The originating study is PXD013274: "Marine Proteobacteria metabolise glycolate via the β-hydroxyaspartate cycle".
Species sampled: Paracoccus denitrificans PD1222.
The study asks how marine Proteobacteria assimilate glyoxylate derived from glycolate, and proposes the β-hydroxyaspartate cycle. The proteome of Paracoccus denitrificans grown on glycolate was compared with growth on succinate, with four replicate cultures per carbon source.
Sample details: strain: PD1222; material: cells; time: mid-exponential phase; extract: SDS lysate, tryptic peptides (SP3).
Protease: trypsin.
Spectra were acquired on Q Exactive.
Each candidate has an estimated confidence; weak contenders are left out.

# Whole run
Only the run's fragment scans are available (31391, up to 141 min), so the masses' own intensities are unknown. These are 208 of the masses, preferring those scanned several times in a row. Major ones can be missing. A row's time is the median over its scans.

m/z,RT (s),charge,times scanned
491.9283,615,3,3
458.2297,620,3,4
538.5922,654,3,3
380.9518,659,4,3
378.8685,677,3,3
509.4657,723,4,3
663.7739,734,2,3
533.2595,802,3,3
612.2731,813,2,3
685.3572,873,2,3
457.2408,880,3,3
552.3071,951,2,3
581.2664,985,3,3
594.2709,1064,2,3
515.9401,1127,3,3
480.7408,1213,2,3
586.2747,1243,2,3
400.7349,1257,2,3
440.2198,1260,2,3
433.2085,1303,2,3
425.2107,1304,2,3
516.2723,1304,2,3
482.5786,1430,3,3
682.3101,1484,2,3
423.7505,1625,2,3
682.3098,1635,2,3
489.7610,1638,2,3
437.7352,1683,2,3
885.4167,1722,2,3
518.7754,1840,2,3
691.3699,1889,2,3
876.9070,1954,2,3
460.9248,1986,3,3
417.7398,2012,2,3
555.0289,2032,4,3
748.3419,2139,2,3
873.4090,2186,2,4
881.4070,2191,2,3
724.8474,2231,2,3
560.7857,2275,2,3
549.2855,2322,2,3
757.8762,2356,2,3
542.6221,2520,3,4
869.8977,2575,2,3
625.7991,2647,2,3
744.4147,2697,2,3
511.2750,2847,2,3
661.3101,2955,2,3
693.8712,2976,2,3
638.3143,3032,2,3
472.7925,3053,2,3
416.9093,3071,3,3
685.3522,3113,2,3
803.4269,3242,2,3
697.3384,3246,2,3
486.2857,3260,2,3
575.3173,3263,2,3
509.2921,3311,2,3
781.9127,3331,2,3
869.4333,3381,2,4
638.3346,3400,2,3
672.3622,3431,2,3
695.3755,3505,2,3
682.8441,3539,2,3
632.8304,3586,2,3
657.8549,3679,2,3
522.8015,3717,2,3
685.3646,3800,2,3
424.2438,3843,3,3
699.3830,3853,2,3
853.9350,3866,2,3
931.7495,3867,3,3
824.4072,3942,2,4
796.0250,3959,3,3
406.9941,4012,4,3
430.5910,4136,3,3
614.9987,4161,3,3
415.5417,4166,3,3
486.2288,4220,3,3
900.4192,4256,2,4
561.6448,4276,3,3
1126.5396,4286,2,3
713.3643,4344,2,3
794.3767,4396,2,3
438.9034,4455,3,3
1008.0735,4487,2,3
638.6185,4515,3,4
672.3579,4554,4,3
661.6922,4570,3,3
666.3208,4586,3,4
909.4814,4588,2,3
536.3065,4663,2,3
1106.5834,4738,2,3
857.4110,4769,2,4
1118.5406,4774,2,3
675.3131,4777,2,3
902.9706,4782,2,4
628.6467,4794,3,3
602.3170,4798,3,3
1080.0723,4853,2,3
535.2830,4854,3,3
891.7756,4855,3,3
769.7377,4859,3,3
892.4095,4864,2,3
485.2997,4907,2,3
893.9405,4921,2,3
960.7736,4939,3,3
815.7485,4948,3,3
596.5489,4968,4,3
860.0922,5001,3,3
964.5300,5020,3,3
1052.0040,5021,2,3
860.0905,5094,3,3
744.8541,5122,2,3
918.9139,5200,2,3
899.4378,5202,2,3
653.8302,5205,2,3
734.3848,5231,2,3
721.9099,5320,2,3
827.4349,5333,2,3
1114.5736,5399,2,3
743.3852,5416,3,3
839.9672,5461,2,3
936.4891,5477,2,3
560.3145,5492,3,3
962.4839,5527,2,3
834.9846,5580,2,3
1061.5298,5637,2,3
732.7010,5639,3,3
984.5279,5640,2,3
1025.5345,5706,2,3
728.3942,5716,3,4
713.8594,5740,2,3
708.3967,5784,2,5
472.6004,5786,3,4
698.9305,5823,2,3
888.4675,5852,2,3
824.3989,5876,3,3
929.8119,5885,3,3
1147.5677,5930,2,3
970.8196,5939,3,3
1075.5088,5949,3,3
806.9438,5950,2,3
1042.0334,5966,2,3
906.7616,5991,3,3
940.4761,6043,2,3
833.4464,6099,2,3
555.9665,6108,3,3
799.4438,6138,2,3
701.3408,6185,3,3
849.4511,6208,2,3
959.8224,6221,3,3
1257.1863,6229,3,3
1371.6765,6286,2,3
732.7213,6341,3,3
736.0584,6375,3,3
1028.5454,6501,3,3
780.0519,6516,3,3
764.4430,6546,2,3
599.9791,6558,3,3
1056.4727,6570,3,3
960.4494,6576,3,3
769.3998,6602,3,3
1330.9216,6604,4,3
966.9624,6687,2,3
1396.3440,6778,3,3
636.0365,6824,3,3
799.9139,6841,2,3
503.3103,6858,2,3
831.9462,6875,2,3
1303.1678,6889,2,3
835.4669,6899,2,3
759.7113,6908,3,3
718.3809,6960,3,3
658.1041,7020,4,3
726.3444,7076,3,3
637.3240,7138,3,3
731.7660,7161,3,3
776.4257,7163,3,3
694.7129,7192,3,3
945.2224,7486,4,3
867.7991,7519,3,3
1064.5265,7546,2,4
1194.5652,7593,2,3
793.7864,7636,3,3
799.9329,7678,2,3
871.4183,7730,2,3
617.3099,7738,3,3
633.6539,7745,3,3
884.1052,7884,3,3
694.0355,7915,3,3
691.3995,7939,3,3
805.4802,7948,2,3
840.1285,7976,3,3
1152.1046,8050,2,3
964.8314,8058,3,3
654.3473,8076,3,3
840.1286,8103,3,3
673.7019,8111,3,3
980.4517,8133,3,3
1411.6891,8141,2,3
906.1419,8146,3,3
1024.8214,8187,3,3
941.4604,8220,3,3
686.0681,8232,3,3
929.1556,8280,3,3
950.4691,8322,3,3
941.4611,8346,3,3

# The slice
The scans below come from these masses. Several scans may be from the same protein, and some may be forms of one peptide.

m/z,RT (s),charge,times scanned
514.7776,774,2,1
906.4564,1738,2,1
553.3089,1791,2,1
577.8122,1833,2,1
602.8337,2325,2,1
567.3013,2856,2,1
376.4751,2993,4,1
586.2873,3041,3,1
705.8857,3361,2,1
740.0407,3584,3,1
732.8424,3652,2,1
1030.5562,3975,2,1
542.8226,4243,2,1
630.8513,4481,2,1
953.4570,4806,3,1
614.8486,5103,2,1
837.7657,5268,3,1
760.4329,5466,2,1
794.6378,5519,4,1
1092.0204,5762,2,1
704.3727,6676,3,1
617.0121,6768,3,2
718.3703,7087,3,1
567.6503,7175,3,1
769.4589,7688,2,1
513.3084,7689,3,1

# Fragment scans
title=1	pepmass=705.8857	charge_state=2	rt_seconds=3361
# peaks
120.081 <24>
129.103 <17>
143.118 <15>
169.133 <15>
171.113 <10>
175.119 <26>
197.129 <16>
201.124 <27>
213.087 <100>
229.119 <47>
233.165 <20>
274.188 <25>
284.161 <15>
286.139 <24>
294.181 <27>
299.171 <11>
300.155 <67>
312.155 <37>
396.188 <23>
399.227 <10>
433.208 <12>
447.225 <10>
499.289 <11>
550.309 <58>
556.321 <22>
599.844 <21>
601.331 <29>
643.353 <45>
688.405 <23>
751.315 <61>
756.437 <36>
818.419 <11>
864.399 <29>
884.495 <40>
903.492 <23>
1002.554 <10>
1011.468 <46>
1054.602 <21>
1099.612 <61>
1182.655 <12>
Peptide matches:
* EVGAGLQISPNAVR (0.99)
From: Monooxygenase, FAD-binding protein (Pden_0546, A1AZG4)
Peak annotations:
y1	175.119
a2	201.124
b2	229.119
y2	274.188
b3	286.139
internal GLQ	299.171
b5-H2O	396.188
y9++	499.289
y5	556.321
y6	643.353
y7	756.437
y8	884.495
y10	1054.602
y12	1182.655

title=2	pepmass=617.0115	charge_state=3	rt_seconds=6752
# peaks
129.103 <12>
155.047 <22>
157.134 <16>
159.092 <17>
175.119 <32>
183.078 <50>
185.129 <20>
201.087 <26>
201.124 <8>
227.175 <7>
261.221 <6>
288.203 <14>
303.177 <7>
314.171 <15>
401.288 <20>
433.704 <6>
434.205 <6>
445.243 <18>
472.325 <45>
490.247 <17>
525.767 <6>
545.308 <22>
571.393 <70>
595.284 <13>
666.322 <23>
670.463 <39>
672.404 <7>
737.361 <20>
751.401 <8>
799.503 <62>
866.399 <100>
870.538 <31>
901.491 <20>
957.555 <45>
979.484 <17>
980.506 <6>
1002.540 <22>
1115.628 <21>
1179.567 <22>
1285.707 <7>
Peptide matches:
* RPEPDAAELAEVVALIR (0.99)
From: 3D-(3,5/4)-trihydroxycyclohexane-1,2-dione hydrolase (Pden_1675, A1B2M8)
Peak annotations:
internal LA-CO	157.134
y1	175.119
internal AE-H2O	183.078
internal LA	185.129
internal AE	201.087
internal LI	227.175
y2	288.203
internal AEL	314.171
y3	401.288
b8++	433.704
b8++ iso1	434.205
y4	472.325
b9++	490.247
b10++	525.767
y5	571.393
b5	595.284
b6	666.322
y6	670.463
b7	737.361
y7	799.503
b8	866.399
y8	870.538
b9	979.484
b11	1179.567

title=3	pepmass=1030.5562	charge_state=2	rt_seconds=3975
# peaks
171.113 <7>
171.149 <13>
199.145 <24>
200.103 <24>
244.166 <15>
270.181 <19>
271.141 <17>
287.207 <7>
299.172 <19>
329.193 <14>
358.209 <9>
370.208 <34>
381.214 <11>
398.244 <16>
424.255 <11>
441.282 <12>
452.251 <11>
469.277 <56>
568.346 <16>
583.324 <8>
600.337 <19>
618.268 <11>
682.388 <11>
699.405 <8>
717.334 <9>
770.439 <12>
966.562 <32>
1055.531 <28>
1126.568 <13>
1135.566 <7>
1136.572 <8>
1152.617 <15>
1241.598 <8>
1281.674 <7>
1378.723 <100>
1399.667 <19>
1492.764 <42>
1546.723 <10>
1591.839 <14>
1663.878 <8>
Peptide matches:
* VVAQAVNPEGEPVAVELNPK (0.99)
From: PepSY domain-containing protein (Pden_1313, A1B1M4)
Peak annotations:
internal VA	171.113
a2	171.149
b2	199.145
internal AQ	200.103
y2	244.166
b3	270.181
internal AQA	271.141
internal VAQ	299.172
y3	358.209
internal VAQA	370.208
b4-NH3	381.214
b4	398.244
a5	441.282
b5-NH3	452.251
b5	469.277
b6	568.346
y5	600.337
b7	682.388
y6	699.405
y7	770.439
y9	966.562
y11	1152.617
y12	1281.674
y13	1378.723
y14	1492.764
y15	1591.839
Another precursor seems to contribute: VTDEAFGTDAPQLVC[+57.0215]EPGR, 2+, precursor 1031.48. Ions: y3 329.193, y5 618.268, y6 717.334, y9 1055.531, y10 1126.568, y11 1241.598, y13 1399.667

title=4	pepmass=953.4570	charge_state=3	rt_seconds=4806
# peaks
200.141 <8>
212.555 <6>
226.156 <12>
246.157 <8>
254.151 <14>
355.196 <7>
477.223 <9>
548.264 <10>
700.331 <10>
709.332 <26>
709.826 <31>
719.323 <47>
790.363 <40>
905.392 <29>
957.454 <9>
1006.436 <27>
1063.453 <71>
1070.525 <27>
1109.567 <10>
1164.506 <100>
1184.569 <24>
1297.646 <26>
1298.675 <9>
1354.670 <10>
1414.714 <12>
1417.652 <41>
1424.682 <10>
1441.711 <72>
Peptide matches:
* GAIDWREELNLGSPGVTGTDAGNAAC[+57.0215]AR (0.99)
From: 3D-(3,5/4)-trihydroxycyclohexane-1,2-dione hydrolase (Pden_1675, A1B2M8)
Peak annotations:
y2	246.157
internal PGV	254.151
internal LGSP	355.196
y4	477.223
y5	548.264
y15-H2O++	700.331
y15++	709.332
y7	719.323
y8	790.363
y9	905.392
b8	957.454
y10	1006.436
y11	1063.453
b9	1070.525
y12	1164.506
b10	1184.569
b11	1297.646
b12	1354.670
y15	1417.652
b13-NH3	1424.682
b13	1441.711

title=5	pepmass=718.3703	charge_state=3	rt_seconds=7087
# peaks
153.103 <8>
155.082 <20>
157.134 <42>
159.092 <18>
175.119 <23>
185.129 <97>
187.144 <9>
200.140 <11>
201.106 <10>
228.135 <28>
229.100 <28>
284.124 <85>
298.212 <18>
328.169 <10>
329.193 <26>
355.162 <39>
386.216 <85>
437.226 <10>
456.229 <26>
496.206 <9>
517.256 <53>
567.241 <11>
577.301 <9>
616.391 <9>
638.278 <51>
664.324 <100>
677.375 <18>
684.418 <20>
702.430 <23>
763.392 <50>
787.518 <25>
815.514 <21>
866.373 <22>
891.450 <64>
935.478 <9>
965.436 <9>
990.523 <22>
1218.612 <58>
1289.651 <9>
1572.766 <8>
Peptide matches:
* ALIPADPDAAPMVQVFMGPGR (0.99)
From: Monooxygenase, FAD-binding protein (Pden_0546, A1AZG4)
Peak annotations:
internal GP	155.082
a2	157.134
y1	175.119
b2	185.129
internal VQ-CO	200.140
internal PM-CO	201.106
internal VQ	228.135
internal PM	229.100
internal PAD	284.124
b3	298.212
internal PMV	328.169
y3	329.193
internal PDAA	355.162
y4	386.216
internal PMVQ	456.229
internal PADPD	496.206
y5	517.256
internal PADPDA	567.241
y6	664.324
y7	763.392
y8	891.450
b10	935.478
y9	990.523
y11	1218.612
y12	1289.651
y15	1572.766

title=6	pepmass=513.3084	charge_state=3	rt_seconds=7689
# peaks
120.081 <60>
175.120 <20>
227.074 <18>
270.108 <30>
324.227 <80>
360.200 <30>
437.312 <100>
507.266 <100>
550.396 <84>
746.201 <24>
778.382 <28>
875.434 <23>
Peptide matches:
* LPLLLIPGDVFANR (0.99)
From: 3D-(3,5/4)-trihydroxycyclohexane-1,2-dione hydrolase (Pden_1675, A1B2M8)
Peak annotations:
imm. F	120.081
y1	175.120
internal PGD	270.108
b3	324.227
y3	360.200
b4	437.312
y4	507.266
b5	550.396
y7	778.382
y8	875.434

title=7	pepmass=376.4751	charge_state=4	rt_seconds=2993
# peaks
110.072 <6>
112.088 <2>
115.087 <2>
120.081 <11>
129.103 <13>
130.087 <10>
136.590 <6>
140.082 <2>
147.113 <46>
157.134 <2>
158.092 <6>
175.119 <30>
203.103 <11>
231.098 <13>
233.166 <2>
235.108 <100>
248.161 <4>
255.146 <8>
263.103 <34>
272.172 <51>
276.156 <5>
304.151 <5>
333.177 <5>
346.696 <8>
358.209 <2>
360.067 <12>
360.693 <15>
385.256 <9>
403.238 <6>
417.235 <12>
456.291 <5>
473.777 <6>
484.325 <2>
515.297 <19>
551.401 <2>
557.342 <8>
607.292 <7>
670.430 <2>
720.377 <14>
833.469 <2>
Peptide matches:
* ISRPEHLLTALPR (0.99)
From: 3D-(3,5/4)-trihydroxycyclohexane-1,2-dione hydrolase (Pden_1675, A1B2M8)
Peak annotations:
imm. H	110.072
imm. R-NH3	112.088
y2++	136.590
y1-NH3	158.092
y1	175.119
y2-NH3	255.146
y2	272.172
b6++	360.693
y3	385.256
b7++	417.235
y4	456.291
b8++	473.777
b9-H2O++	515.297
y5	557.342
y6	670.430
b6	720.377
b7	833.469

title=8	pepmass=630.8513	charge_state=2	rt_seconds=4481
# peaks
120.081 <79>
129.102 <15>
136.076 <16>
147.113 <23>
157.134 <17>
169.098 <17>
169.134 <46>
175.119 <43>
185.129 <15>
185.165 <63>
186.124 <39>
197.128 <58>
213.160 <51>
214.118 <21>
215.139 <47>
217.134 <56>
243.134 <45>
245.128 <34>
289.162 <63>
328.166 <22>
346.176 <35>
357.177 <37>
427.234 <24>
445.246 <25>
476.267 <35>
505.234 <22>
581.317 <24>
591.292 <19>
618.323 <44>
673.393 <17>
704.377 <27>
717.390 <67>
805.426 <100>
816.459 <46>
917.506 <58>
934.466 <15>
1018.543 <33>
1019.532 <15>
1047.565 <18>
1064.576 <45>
Peptide matches:
* VPFTVVLTDNR (0.99)
From: 3D-(3,5/4)-trihydroxycyclohexane-1,2-dione hydrolase (Pden_1675, A1B2M8)
Peak annotations:
imm. F	120.081
a2	169.134
y1	175.119
internal VL-CO	185.165
b2	197.128
internal VL	213.160
internal LT	215.139
internal PF-CO	217.134
internal PF	245.128
y2	289.162
internal PFT-H2O	328.166
internal PFT	346.176
b4-H2O	427.234
b4	445.246
y4	505.234
y10++	581.317
y5	618.323
y6	717.390
y7	816.459
y8	917.506
y9	1064.576
Another precursor seems to contribute: LENVTIDMLGR, 2+, precursor 630.83. Ions: b2 243.134, b3 357.177, y4 476.267, y5 591.292, y6 704.377, y7 805.426, y9 1018.543

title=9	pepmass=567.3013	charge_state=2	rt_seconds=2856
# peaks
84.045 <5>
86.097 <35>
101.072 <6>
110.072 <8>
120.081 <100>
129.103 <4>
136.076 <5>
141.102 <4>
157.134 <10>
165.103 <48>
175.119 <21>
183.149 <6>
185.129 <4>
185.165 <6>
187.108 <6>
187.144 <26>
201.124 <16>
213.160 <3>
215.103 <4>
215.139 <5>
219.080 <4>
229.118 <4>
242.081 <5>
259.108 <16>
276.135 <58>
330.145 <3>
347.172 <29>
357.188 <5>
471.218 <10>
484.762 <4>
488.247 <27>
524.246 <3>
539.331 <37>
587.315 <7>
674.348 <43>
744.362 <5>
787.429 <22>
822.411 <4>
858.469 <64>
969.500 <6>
Peptide matches:
* FQAISVPSER (0.99)
From: Monooxygenase, FAD-binding protein (Pden_0546, A1AZG4)
Peak annotations:
imm. E-H2O	84.045
imm. L/I	86.097
imm. Q	101.072
imm. F	120.081
internal AI-CO	157.134
y1	175.119
internal AI	185.129
internal SV	187.108
internal IS	201.124
b2-NH3	259.108
b2	276.135
b3-NH3	330.145
b3	347.172
y4-NH3	471.218
y9-H2O++	484.762
y4	488.247
y5	587.315
y6	674.348
y7	787.429
y8	858.469
y9-NH3	969.500

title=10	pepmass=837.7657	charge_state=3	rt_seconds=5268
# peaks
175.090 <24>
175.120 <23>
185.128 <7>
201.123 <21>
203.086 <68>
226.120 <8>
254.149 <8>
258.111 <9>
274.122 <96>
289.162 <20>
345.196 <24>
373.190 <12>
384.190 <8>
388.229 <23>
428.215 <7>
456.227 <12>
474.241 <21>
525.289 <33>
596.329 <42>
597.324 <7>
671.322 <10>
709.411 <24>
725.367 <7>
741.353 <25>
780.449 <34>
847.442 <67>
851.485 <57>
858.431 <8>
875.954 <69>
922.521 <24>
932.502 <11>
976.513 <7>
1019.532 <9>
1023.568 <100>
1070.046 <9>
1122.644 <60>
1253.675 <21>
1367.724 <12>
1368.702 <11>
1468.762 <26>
Peptide matches:
* AMAVTSSIGPGATNMVTAAALAHVNR (0.99)
From: 3D-(3,5/4)-trihydroxycyclohexane-1,2-dione hydrolase (Pden_1675, A1B2M8)
Peak annotations:
a2	175.090
y1	175.120
internal AL	185.128
internal VT	201.123
b2	203.086
internal PGA	226.120
b3	274.122
y2	289.162
a4	345.196
b4	373.190
y3	388.229
b5-H2O	456.227
b5	474.241
y4	525.289
y5	596.329
y6	709.411
y7	780.449
y17++	847.442
y8	851.485
y18++	875.954
y9	922.521
y19++	932.502
y21++	1019.532
y10	1023.568
y22++	1070.046
y11	1122.644
y12	1253.675
y13	1367.724
y14	1468.762

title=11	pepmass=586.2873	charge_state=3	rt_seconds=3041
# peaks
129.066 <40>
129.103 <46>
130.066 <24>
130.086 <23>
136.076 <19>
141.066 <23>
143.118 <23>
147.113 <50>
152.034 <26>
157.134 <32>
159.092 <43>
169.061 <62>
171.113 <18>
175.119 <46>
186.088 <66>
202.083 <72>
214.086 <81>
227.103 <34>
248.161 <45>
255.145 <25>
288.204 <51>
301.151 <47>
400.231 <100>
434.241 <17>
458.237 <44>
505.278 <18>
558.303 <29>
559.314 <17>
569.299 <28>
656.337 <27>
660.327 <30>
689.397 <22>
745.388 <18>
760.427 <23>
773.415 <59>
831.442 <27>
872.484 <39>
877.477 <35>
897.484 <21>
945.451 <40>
Peptide matches:
* GQNEQTMAHAAIAWTK (0.99)
From: 3D-(3,5/4)-trihydroxycyclohexane-1,2-dione hydrolase (Pden_1675, A1B2M8)
Peak annotations:
y1-H2O	129.103
y1-NH3	130.086
y1	147.113
imm. W	159.092
b2-NH3	169.061
b2	186.088
y2	248.161
y3	434.241
y4	505.278
y12-NH3++	656.337
y6	689.397

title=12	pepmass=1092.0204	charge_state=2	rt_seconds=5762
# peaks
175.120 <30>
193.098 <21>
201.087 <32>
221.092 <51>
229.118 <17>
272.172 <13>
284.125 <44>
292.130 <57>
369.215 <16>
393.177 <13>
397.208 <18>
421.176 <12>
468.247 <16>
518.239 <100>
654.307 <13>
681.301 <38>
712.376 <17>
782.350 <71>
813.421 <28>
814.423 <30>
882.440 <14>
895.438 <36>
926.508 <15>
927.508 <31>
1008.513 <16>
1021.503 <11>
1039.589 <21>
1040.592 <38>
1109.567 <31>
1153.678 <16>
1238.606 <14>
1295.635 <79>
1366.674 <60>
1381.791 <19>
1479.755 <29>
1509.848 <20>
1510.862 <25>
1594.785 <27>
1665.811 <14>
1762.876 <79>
Peptide matches:
* GYAEPADLAGETLITYPMDR (0.99)
From: HTH-type transcriptional regulator MetR (Pden_2318, A1B4G5)
Peak annotations:
y1	175.120
a2	193.098
internal AE	201.087
b2	221.092
internal PAD	284.125
b3	292.130
a4	393.177
internal PADL	397.208
b4	421.176
internal PADLA	468.247
y4	518.239
y5	681.301
y6	782.350
y7	895.438
y8	1008.513
y9	1109.567
y10	1238.606
y11	1295.635
y12	1366.674
y13	1479.755
y14	1594.785
b16	1665.811
b17	1762.876
Another precursor seems to contribute: DLADEQGADLILITGGTGPAPR, 2+, precursor 1090.57. Ions: b2 229.118, y2 272.172, y8 712.376, y9 813.421, y10 926.508, y11 1039.589

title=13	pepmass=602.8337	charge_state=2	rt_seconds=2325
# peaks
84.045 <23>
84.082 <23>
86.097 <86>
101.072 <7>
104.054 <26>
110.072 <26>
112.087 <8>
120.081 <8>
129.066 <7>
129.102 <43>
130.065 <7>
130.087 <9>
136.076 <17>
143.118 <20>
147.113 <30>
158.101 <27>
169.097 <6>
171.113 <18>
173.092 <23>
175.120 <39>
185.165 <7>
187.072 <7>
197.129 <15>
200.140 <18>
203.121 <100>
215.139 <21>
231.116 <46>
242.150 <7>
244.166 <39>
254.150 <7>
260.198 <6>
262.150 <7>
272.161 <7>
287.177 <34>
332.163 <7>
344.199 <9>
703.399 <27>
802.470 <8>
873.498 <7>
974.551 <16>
Peptide matches:
* MVTAVATTSVPK (0.99)
From: Propionyl-CoA carboxylase (Pden_3637, A1B860)
Peak annotations:
imm. K-NH3	84.082
imm. M	104.054
y1-H2O	129.102
y1-NH3	130.087
y1	147.113
a2	203.121
b2	231.116
internal AVA	242.150
y2	244.166
internal VTA-H2O	254.150
internal VTA	272.161
b3	332.163
y7	703.399
y8	802.470
y9	873.498
y10	974.551

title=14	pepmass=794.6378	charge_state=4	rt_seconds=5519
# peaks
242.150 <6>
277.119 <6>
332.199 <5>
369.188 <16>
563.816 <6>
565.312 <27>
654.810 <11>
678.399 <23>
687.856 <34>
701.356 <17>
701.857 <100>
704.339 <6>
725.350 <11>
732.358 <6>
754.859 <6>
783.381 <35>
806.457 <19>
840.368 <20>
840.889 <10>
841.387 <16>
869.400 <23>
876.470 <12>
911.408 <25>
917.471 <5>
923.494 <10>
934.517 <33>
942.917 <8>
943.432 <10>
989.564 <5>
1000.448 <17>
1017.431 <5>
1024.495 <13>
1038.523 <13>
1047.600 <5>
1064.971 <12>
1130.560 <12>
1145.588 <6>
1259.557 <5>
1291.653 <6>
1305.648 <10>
Peptide matches:
* RPDPVLQQIEDFGDGTVSANDC[+57.0215]FRPVSR (0.99)
From: 3D-(3,5/4)-trihydroxycyclohexane-1,2-dione hydrolase (Pden_1675, A1B2M8)
Peak annotations:
internal LQ	242.150
b3	369.188
b5	565.312
y11++	654.810
b6	678.399
y12++	704.339
y13++	754.859
y14++	783.381
b7	806.457
y15++	840.889
y15++ iso1	841.387
y16++	869.400
b8-NH3	917.471
b8	934.517
y18++	1000.448
b9	1047.600
y19++	1064.971
b11	1291.653
Another precursor seems to contribute: WAADTGATDAGIEVLADADGSFTK, 3+, precursor 794.71. Ions: y7 725.350, y8 840.368, y9 911.408, b11 1017.431, y10 1024.495, b13 1259.557

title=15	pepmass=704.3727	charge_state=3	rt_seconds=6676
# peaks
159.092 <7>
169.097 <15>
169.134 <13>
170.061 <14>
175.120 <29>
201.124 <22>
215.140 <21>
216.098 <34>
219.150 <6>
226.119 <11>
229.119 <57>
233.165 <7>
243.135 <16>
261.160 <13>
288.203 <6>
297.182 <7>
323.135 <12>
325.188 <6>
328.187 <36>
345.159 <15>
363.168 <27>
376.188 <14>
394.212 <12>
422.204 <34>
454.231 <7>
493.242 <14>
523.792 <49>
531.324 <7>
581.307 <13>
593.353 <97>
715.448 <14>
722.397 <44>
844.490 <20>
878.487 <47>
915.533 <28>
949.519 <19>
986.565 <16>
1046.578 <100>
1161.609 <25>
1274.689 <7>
Peptide matches:
* LDVFSQFLDPAGVEPAHLR (0.90)
From: HTH-type transcriptional regulator MetR (Pden_2318, A1B4G5)
Peak annotations:
internal PA	169.097
y1	175.120
a2	201.124
internal SQ	216.098
internal PAG	226.119
b2	229.119
internal FL-CO	233.165
internal FL	261.160
y2	288.203
y5++	297.182
internal PAGV	325.188
b3	328.187
internal FSQ-H2O	345.159
internal FSQ	363.168
internal FLD	376.188
internal PAGVE	454.231
y10++	523.792
y11++	581.307
y5	593.353
y6	722.397
y8	878.487
y9	949.519
y10	1046.578
y11	1161.609
y12	1274.689

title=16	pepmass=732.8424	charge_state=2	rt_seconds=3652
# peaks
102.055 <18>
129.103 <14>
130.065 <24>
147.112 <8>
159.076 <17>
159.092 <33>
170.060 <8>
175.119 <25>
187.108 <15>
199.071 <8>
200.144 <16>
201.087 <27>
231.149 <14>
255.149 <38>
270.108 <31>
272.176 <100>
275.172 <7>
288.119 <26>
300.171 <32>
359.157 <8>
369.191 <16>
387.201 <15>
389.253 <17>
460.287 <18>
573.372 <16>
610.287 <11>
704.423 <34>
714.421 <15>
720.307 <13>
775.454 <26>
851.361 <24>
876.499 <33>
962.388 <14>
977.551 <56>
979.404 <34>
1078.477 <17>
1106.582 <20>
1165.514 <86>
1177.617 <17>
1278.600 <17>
Peptide matches:
* WLSVQMTEEGER (0.99)
From: 3D-(3,5/4)-trihydroxycyclohexane-1,2-dione hydrolase (Pden_1675, A1B2M8)
Peak annotations:
imm. E	102.055
imm. W	159.092
y1	175.119
internal SV	187.108
a2	272.176
b2	300.171
b3-H2O	369.191
b3	387.201
y6	720.307
y7	851.361
y8-NH3	962.388
y8	979.404
y9	1078.477
y10	1165.514
y11	1278.600
Another precursor seems to contribute: ASEAETTAMIATIR, 2+, precursor 732.87. Ions: b2 159.076, b3 288.119, b4 359.157, y3 389.253, y4 460.287, y5 573.372, y7 775.454, y8 876.499, y10 1106.582, y11 1177.617

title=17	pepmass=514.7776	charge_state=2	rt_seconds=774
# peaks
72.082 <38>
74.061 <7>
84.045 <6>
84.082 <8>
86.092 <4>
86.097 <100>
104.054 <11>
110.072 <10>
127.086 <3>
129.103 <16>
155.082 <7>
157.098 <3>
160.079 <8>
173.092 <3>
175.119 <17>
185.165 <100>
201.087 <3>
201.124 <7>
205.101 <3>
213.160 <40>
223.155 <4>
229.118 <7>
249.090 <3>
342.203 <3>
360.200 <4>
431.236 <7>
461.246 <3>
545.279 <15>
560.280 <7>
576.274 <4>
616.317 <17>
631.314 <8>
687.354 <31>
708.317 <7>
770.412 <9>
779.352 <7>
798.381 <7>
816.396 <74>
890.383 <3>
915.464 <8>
Peptide matches:
* IVEAANANAR (0.99)
From: Monooxygenase, FAD-binding protein (Pden_0546, A1AZG4)
Peak annotations:
imm. V	72.082
imm. E-H2O	84.045
imm. L/I	86.097
internal EA-CO	173.092
y1	175.119
a2	185.165
internal EA	201.087
internal VE-CO	201.124
b2	213.160
internal VE	229.118
b3	342.203
y3	360.200
y4	431.236
y5	545.279
y6	616.317
y7	687.354
y8-H2O	798.381
y8	816.396
y9	915.464

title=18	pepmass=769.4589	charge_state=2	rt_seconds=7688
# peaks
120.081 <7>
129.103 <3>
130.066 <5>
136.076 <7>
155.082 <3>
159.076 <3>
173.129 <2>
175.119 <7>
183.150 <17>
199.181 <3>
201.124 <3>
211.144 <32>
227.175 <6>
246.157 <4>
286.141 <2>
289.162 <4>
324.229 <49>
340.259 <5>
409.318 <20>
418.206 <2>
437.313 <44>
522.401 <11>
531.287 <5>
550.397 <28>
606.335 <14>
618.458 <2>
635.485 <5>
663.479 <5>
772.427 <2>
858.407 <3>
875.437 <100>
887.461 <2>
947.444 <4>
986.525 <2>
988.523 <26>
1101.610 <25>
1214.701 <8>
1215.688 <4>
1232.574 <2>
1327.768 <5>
Same neutral mass as scan 6, in a different charge state and at about the same time. Shared peaks include scan 6's b3, b4, b5, y1 and y8.
Peptide matches:
* LPLLLIPGDVFANR (0.99)
From: 3D-(3,5/4)-trihydroxycyclohexane-1,2-dione hydrolase (Pden_1675, A1B2M8)
Peak annotations:
imm. F	120.081
internal PG	155.082
y1	175.119
a2	183.150
internal LL-CO	199.181
b2	211.144
internal LL	227.175
y2	289.162
b3	324.229
internal LLL	340.259
a4	409.318
b4	437.313
a5	522.401
b5	550.397
y5	606.335
a6	635.485
b6	663.479
y8-NH3	858.407
y8	875.437
y9	988.523
y10	1101.610
y11	1214.701
y12	1327.768

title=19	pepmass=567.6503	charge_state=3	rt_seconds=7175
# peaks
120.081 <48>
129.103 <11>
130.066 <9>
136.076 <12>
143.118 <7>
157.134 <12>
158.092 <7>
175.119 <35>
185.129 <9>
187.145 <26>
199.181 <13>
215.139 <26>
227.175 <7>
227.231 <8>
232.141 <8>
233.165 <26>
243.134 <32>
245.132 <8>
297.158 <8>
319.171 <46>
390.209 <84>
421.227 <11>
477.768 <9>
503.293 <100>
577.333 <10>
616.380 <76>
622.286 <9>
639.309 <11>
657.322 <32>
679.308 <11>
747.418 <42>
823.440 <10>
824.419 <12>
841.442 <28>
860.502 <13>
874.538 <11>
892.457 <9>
Peptide matches:
* QVEQTAIALMLIASGR (0.99)
From: HTH-type transcriptional regulator MetR (Pden_2318, A1B4G5)
Peak annotations:
internal AI-CO	157.134
y1-NH3	158.092
y1	175.119
internal AI	185.129
internal LI-CO	199.181
internal LI	227.175
y2	232.141
internal LM	245.132
y3	319.171
y4	390.209
y5	503.293
y6	616.380
b6-H2O	639.309
b6	657.322
y7	747.418
b8-NH3	824.419
b8	841.442
y8	860.502

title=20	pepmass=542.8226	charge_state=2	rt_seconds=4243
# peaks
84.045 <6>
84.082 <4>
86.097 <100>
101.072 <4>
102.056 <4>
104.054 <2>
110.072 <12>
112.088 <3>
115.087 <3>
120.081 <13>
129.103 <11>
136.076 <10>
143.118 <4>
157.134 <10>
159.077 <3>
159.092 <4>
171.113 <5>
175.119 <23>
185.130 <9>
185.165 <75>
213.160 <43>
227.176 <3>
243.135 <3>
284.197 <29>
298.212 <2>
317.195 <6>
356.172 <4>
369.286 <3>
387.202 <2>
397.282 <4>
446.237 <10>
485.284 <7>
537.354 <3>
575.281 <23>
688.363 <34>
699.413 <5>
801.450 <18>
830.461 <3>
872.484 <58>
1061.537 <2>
Peptide matches:
* LVALLEEAAR (0.99)
From: Monooxygenase, FAD-binding protein (Pden_0546, A1AZG4)
Peak annotations:
imm. E-H2O	84.045
imm. L/I	86.097
imm. E	102.056
imm. R-NH3	112.088
internal VA-CO	143.118
internal AL-CO	157.134
internal VA	171.113
y1	175.119
internal AL	185.130
a2	185.165
b2	213.160
internal LL	227.176
internal LE	243.135
b3	284.197
internal ALL	298.212
y3	317.195
a4	369.286
b4	397.282
y4	446.237
y5	575.281
y6	688.363
y7	801.450
y8	872.484

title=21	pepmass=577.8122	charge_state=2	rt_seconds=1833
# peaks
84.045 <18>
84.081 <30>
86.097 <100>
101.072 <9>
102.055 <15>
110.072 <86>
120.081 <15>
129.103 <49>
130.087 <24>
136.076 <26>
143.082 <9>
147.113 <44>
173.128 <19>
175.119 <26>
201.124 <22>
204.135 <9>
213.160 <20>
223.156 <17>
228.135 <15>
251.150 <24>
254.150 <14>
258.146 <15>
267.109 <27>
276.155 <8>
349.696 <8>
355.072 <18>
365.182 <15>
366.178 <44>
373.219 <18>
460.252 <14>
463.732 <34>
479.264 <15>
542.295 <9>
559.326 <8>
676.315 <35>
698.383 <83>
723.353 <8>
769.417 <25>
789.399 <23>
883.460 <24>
Peptide matches:
* ASLNAPVEPTR (0.99)
From: Propionyl-CoA carboxylase (Pden_3637, A1B860)
Peak annotations:
imm. E-H2O	84.045
imm. L/I	86.097
imm. E	102.055
y1	175.119
b3-H2O	254.150
y6++	349.696
y3	373.219
y10++	542.295
y6	698.383
y7	769.417
y8	883.460

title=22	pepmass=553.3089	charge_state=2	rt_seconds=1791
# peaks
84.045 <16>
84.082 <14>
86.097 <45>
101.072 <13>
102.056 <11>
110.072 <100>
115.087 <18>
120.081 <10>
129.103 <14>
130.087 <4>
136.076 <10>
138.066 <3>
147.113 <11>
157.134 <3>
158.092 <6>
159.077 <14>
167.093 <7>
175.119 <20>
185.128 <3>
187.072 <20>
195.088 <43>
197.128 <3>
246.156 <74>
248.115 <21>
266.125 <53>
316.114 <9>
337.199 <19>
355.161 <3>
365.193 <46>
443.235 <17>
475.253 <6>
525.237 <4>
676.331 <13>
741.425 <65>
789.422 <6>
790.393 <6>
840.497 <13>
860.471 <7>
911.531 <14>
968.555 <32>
Peptide matches:
* HGAVPLVADAR (0.99)
From: 3D-(3,5/4)-trihydroxycyclohexane-1,2-dione hydrolase (Pden_1675, A1B2M8)
Peak annotations:
imm. L/I	86.097
imm. H	110.072
y1-NH3	158.092
internal AD-CO	159.077
a2	167.093
y1	175.119
internal AD	187.072
b2	195.088
internal VP	197.128
y2	246.156
b3-H2O	248.115
b3	266.125
a4	337.199
b4	365.193
y7	741.425
y8	840.497
b9	860.471
y9	911.531
y10	968.555

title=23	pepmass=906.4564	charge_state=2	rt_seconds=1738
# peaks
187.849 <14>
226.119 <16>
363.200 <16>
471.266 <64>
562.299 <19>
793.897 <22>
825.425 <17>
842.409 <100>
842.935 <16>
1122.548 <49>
Peptide matches:
* GAPPPAGAAPEAPAADAPQR (0.60)
* something else (0.40)
From: PepSY domain-containing protein (Pden_1313, A1B1M4), if the peptide is right
Peak annotations:
b3	226.119
internal APPP	363.200
y4	471.266
y17++	793.897
y8	825.425
y11	1122.548

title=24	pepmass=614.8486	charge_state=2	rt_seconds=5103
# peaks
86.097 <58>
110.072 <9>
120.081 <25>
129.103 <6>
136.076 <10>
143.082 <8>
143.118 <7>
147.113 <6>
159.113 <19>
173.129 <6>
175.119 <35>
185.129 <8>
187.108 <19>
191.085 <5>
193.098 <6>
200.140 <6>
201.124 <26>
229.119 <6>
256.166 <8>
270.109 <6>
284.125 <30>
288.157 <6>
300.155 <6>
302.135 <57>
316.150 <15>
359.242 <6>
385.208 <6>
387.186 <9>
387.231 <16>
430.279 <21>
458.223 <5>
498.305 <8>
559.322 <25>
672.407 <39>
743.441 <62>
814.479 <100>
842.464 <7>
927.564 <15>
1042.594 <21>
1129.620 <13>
Peptide matches:
* VSDIAALEAAIR (0.99)
From: 3D-(3,5/4)-trihydroxycyclohexane-1,2-dione hydrolase (Pden_1675, A1B2M8)
Peak annotations:
imm. L/I	86.097
internal AA	143.082
a2	159.113
y1	175.119
internal IA	185.129
b2	187.108
internal DI-CO	201.124
internal DI	229.119
internal IAA	256.166
b3-H2O	284.125
internal DIA	300.155
b3	302.135
internal SDI	316.150
y3	359.242
internal AALE	385.208
internal SDIA	387.186
y4	430.279
y5	559.322
y6	672.407
y7	743.441
y8	814.479
y9	927.564
y10	1042.594
y11	1129.620

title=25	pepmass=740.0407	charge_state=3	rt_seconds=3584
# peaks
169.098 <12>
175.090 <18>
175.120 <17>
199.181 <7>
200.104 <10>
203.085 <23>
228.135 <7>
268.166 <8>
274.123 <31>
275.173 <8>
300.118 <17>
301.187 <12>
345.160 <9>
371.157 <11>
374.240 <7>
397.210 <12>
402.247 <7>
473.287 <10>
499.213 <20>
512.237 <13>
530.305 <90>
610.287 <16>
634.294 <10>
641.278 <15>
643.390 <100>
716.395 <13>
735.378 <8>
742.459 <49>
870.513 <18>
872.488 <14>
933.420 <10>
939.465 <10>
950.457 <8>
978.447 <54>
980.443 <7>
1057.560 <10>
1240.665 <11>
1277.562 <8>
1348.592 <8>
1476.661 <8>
Peptide matches:
* AMAAPNHDGLPSDAQVIGAVQR (0.99)
From: 3D-(3,5/4)-trihydroxycyclohexane-1,2-dione hydrolase (Pden_1675, A1B2M8)
Peak annotations:
internal AP	169.098
a2	175.090
y1	175.120
internal AQ	200.104
b2	203.085
internal QV	228.135
internal GLP	268.166
b3	274.123
internal PSD	300.118
b4	345.160
internal PSDA	371.157
y3	402.247
y4	473.287
internal PSDAQ	499.213
y5	530.305
internal PNHDGL	634.294
y6	643.390
y7	742.459
y8	870.513
a10	950.457
b10	978.447
y12	1240.665
b13	1277.562
b14	1348.592
b15	1476.661

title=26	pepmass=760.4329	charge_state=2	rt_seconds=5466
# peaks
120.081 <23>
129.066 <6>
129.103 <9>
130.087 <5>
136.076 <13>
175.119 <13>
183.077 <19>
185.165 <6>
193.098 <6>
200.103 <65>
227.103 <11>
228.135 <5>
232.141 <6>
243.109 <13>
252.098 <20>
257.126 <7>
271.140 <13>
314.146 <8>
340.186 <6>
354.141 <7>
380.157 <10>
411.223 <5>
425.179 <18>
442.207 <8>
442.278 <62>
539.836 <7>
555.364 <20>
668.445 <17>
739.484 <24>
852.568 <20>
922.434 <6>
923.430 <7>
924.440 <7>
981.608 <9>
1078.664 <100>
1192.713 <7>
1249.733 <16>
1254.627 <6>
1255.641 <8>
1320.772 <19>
Peptide matches:
* AQAGNPELALLPLGR (0.99)
From: HTH-type transcriptional regulator MetR (Pden_2318, A1B4G5)
Peak annotations:
internal AG	129.066
y1	175.119
b2-NH3	183.077
b2	200.103
internal PE	227.103
y2	232.141
internal AGN	243.109
internal QAG	257.126
b3	271.140
internal PEL	340.186
internal PELA	411.223
b5-NH3	425.179
b5	442.207
y4	442.278
y10++	539.836
y5	555.364
y6	668.445
y7	739.484
y8	852.568
y9	981.608
y10	1078.664
y11	1192.713
y12	1249.733
y13	1320.772

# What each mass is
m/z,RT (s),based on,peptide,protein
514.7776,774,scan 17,IVEAANANAR,"Monooxygenase, FAD-binding protein (A1AZG4)"
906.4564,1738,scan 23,GAPPPAGAAPEAPAADAPQR (uncertain),"PepSY domain-containing protein (A1B1M4), if the peptide is right"
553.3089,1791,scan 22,HGAVPLVADAR,"3D-(3,5/4)-trihydroxycyclohexane-1,2-dione hydrolase (A1B2M8)"
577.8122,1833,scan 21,ASLNAPVEPTR,Propionyl-CoA carboxylase (A1B860)
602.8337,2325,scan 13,MVTAVATTSVPK,Propionyl-CoA carboxylase (A1B860)
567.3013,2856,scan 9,FQAISVPSER,"Monooxygenase, FAD-binding protein (A1AZG4)"
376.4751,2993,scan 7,ISRPEHLLTALPR,"3D-(3,5/4)-trihydroxycyclohexane-1,2-dione hydrolase (A1B2M8)"
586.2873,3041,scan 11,GQNEQTMAHAAIAWTK,"3D-(3,5/4)-trihydroxycyclohexane-1,2-dione hydrolase (A1B2M8)"
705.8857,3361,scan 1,EVGAGLQISPNAVR,"Monooxygenase, FAD-binding protein (A1AZG4)"
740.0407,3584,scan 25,AMAAPNHDGLPSDAQVIGAVQR,"3D-(3,5/4)-trihydroxycyclohexane-1,2-dione hydrolase (A1B2M8)"
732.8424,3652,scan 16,WLSVQMTEEGER,"3D-(3,5/4)-trihydroxycyclohexane-1,2-dione hydrolase (A1B2M8)"
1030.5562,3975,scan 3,VVAQAVNPEGEPVAVELNPK,PepSY domain-containing protein (A1B1M4)
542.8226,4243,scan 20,LVALLEEAAR,"Monooxygenase, FAD-binding protein (A1AZG4)"
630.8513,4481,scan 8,VPFTVVLTDNR,"3D-(3,5/4)-trihydroxycyclohexane-1,2-dione hydrolase (A1B2M8)"
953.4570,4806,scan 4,GAIDWREELNLGSPGVTGTDAGNAAC[+57.0215]AR,"3D-(3,5/4)-trihydroxycyclohexane-1,2-dione hydrolase (A1B2M8)"
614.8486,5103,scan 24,VSDIAALEAAIR,"3D-(3,5/4)-trihydroxycyclohexane-1,2-dione hydrolase (A1B2M8)"
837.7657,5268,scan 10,AMAVTSSIGPGATNMVTAAALAHVNR,"3D-(3,5/4)-trihydroxycyclohexane-1,2-dione hydrolase (A1B2M8)"
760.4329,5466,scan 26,AQAGNPELALLPLGR,HTH-type transcriptional regulator MetR (A1B4G5)
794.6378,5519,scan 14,RPDPVLQQIEDFGDGTVSANDC[+57.0215]FRPVSR,"3D-(3,5/4)-trihydroxycyclohexane-1,2-dione hydrolase (A1B2M8)"
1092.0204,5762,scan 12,GYAEPADLAGETLITYPMDR,HTH-type transcriptional regulator MetR (A1B4G5)
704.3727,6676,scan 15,LDVFSQFLDPAGVEPAHLR,HTH-type transcriptional regulator MetR (A1B4G5)
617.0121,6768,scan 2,RPEPDAAELAEVVALIR,"3D-(3,5/4)-trihydroxycyclohexane-1,2-dione hydrolase (A1B2M8)"
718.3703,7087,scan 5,ALIPADPDAAPMVQVFMGPGR,"Monooxygenase, FAD-binding protein (A1AZG4)"
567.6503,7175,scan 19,QVEQTAIALMLIASGR,HTH-type transcriptional regulator MetR (A1B4G5)
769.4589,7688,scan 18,LPLLLIPGDVFANR,"3D-(3,5/4)-trihydroxycyclohexane-1,2-dione hydrolase (A1B2M8)"
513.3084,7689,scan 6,LPLLLIPGDVFANR,"3D-(3,5/4)-trihydroxycyclohexane-1,2-dione hydrolase (A1B2M8)"

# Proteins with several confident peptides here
- Scans 1, 5, 9, 17 and 20: 5 peptides of Monooxygenase, FAD-binding protein (Pden_0546, A1AZG4). These scans cover residues 43-56, 67-76, 109-118, 169-189 and 322-331 of its 373 residues.
- Scans 2, 4, 6, 7, 8, 10, 11, 14, 16, 18, 22, 24 and 25: 12 peptides of 3D-(3,5/4)-trihydroxycyclohexane-1,2-dione hydrolase (Pden_1675, A1B2M8). These scans cover residues 16-27, 60-75, 82-149, 154-166, 209-225, 266-293, 335-345, 378-399, 481-491 and 539-550 of its 609 residues.
- Scans 12, 15, 19 and 26: 4 peptides of HTH-type transcriptional regulator MetR (Pden_2318, A1B4G5). These scans cover residues 181-200, 203-237 and 249-263 of its 305 residues.
- Scans 13 and 21: 2 peptides of Propionyl-CoA carboxylase (Pden_3637, A1B860). These scans cover residues 396-407 and 518-528 of its 534 residues.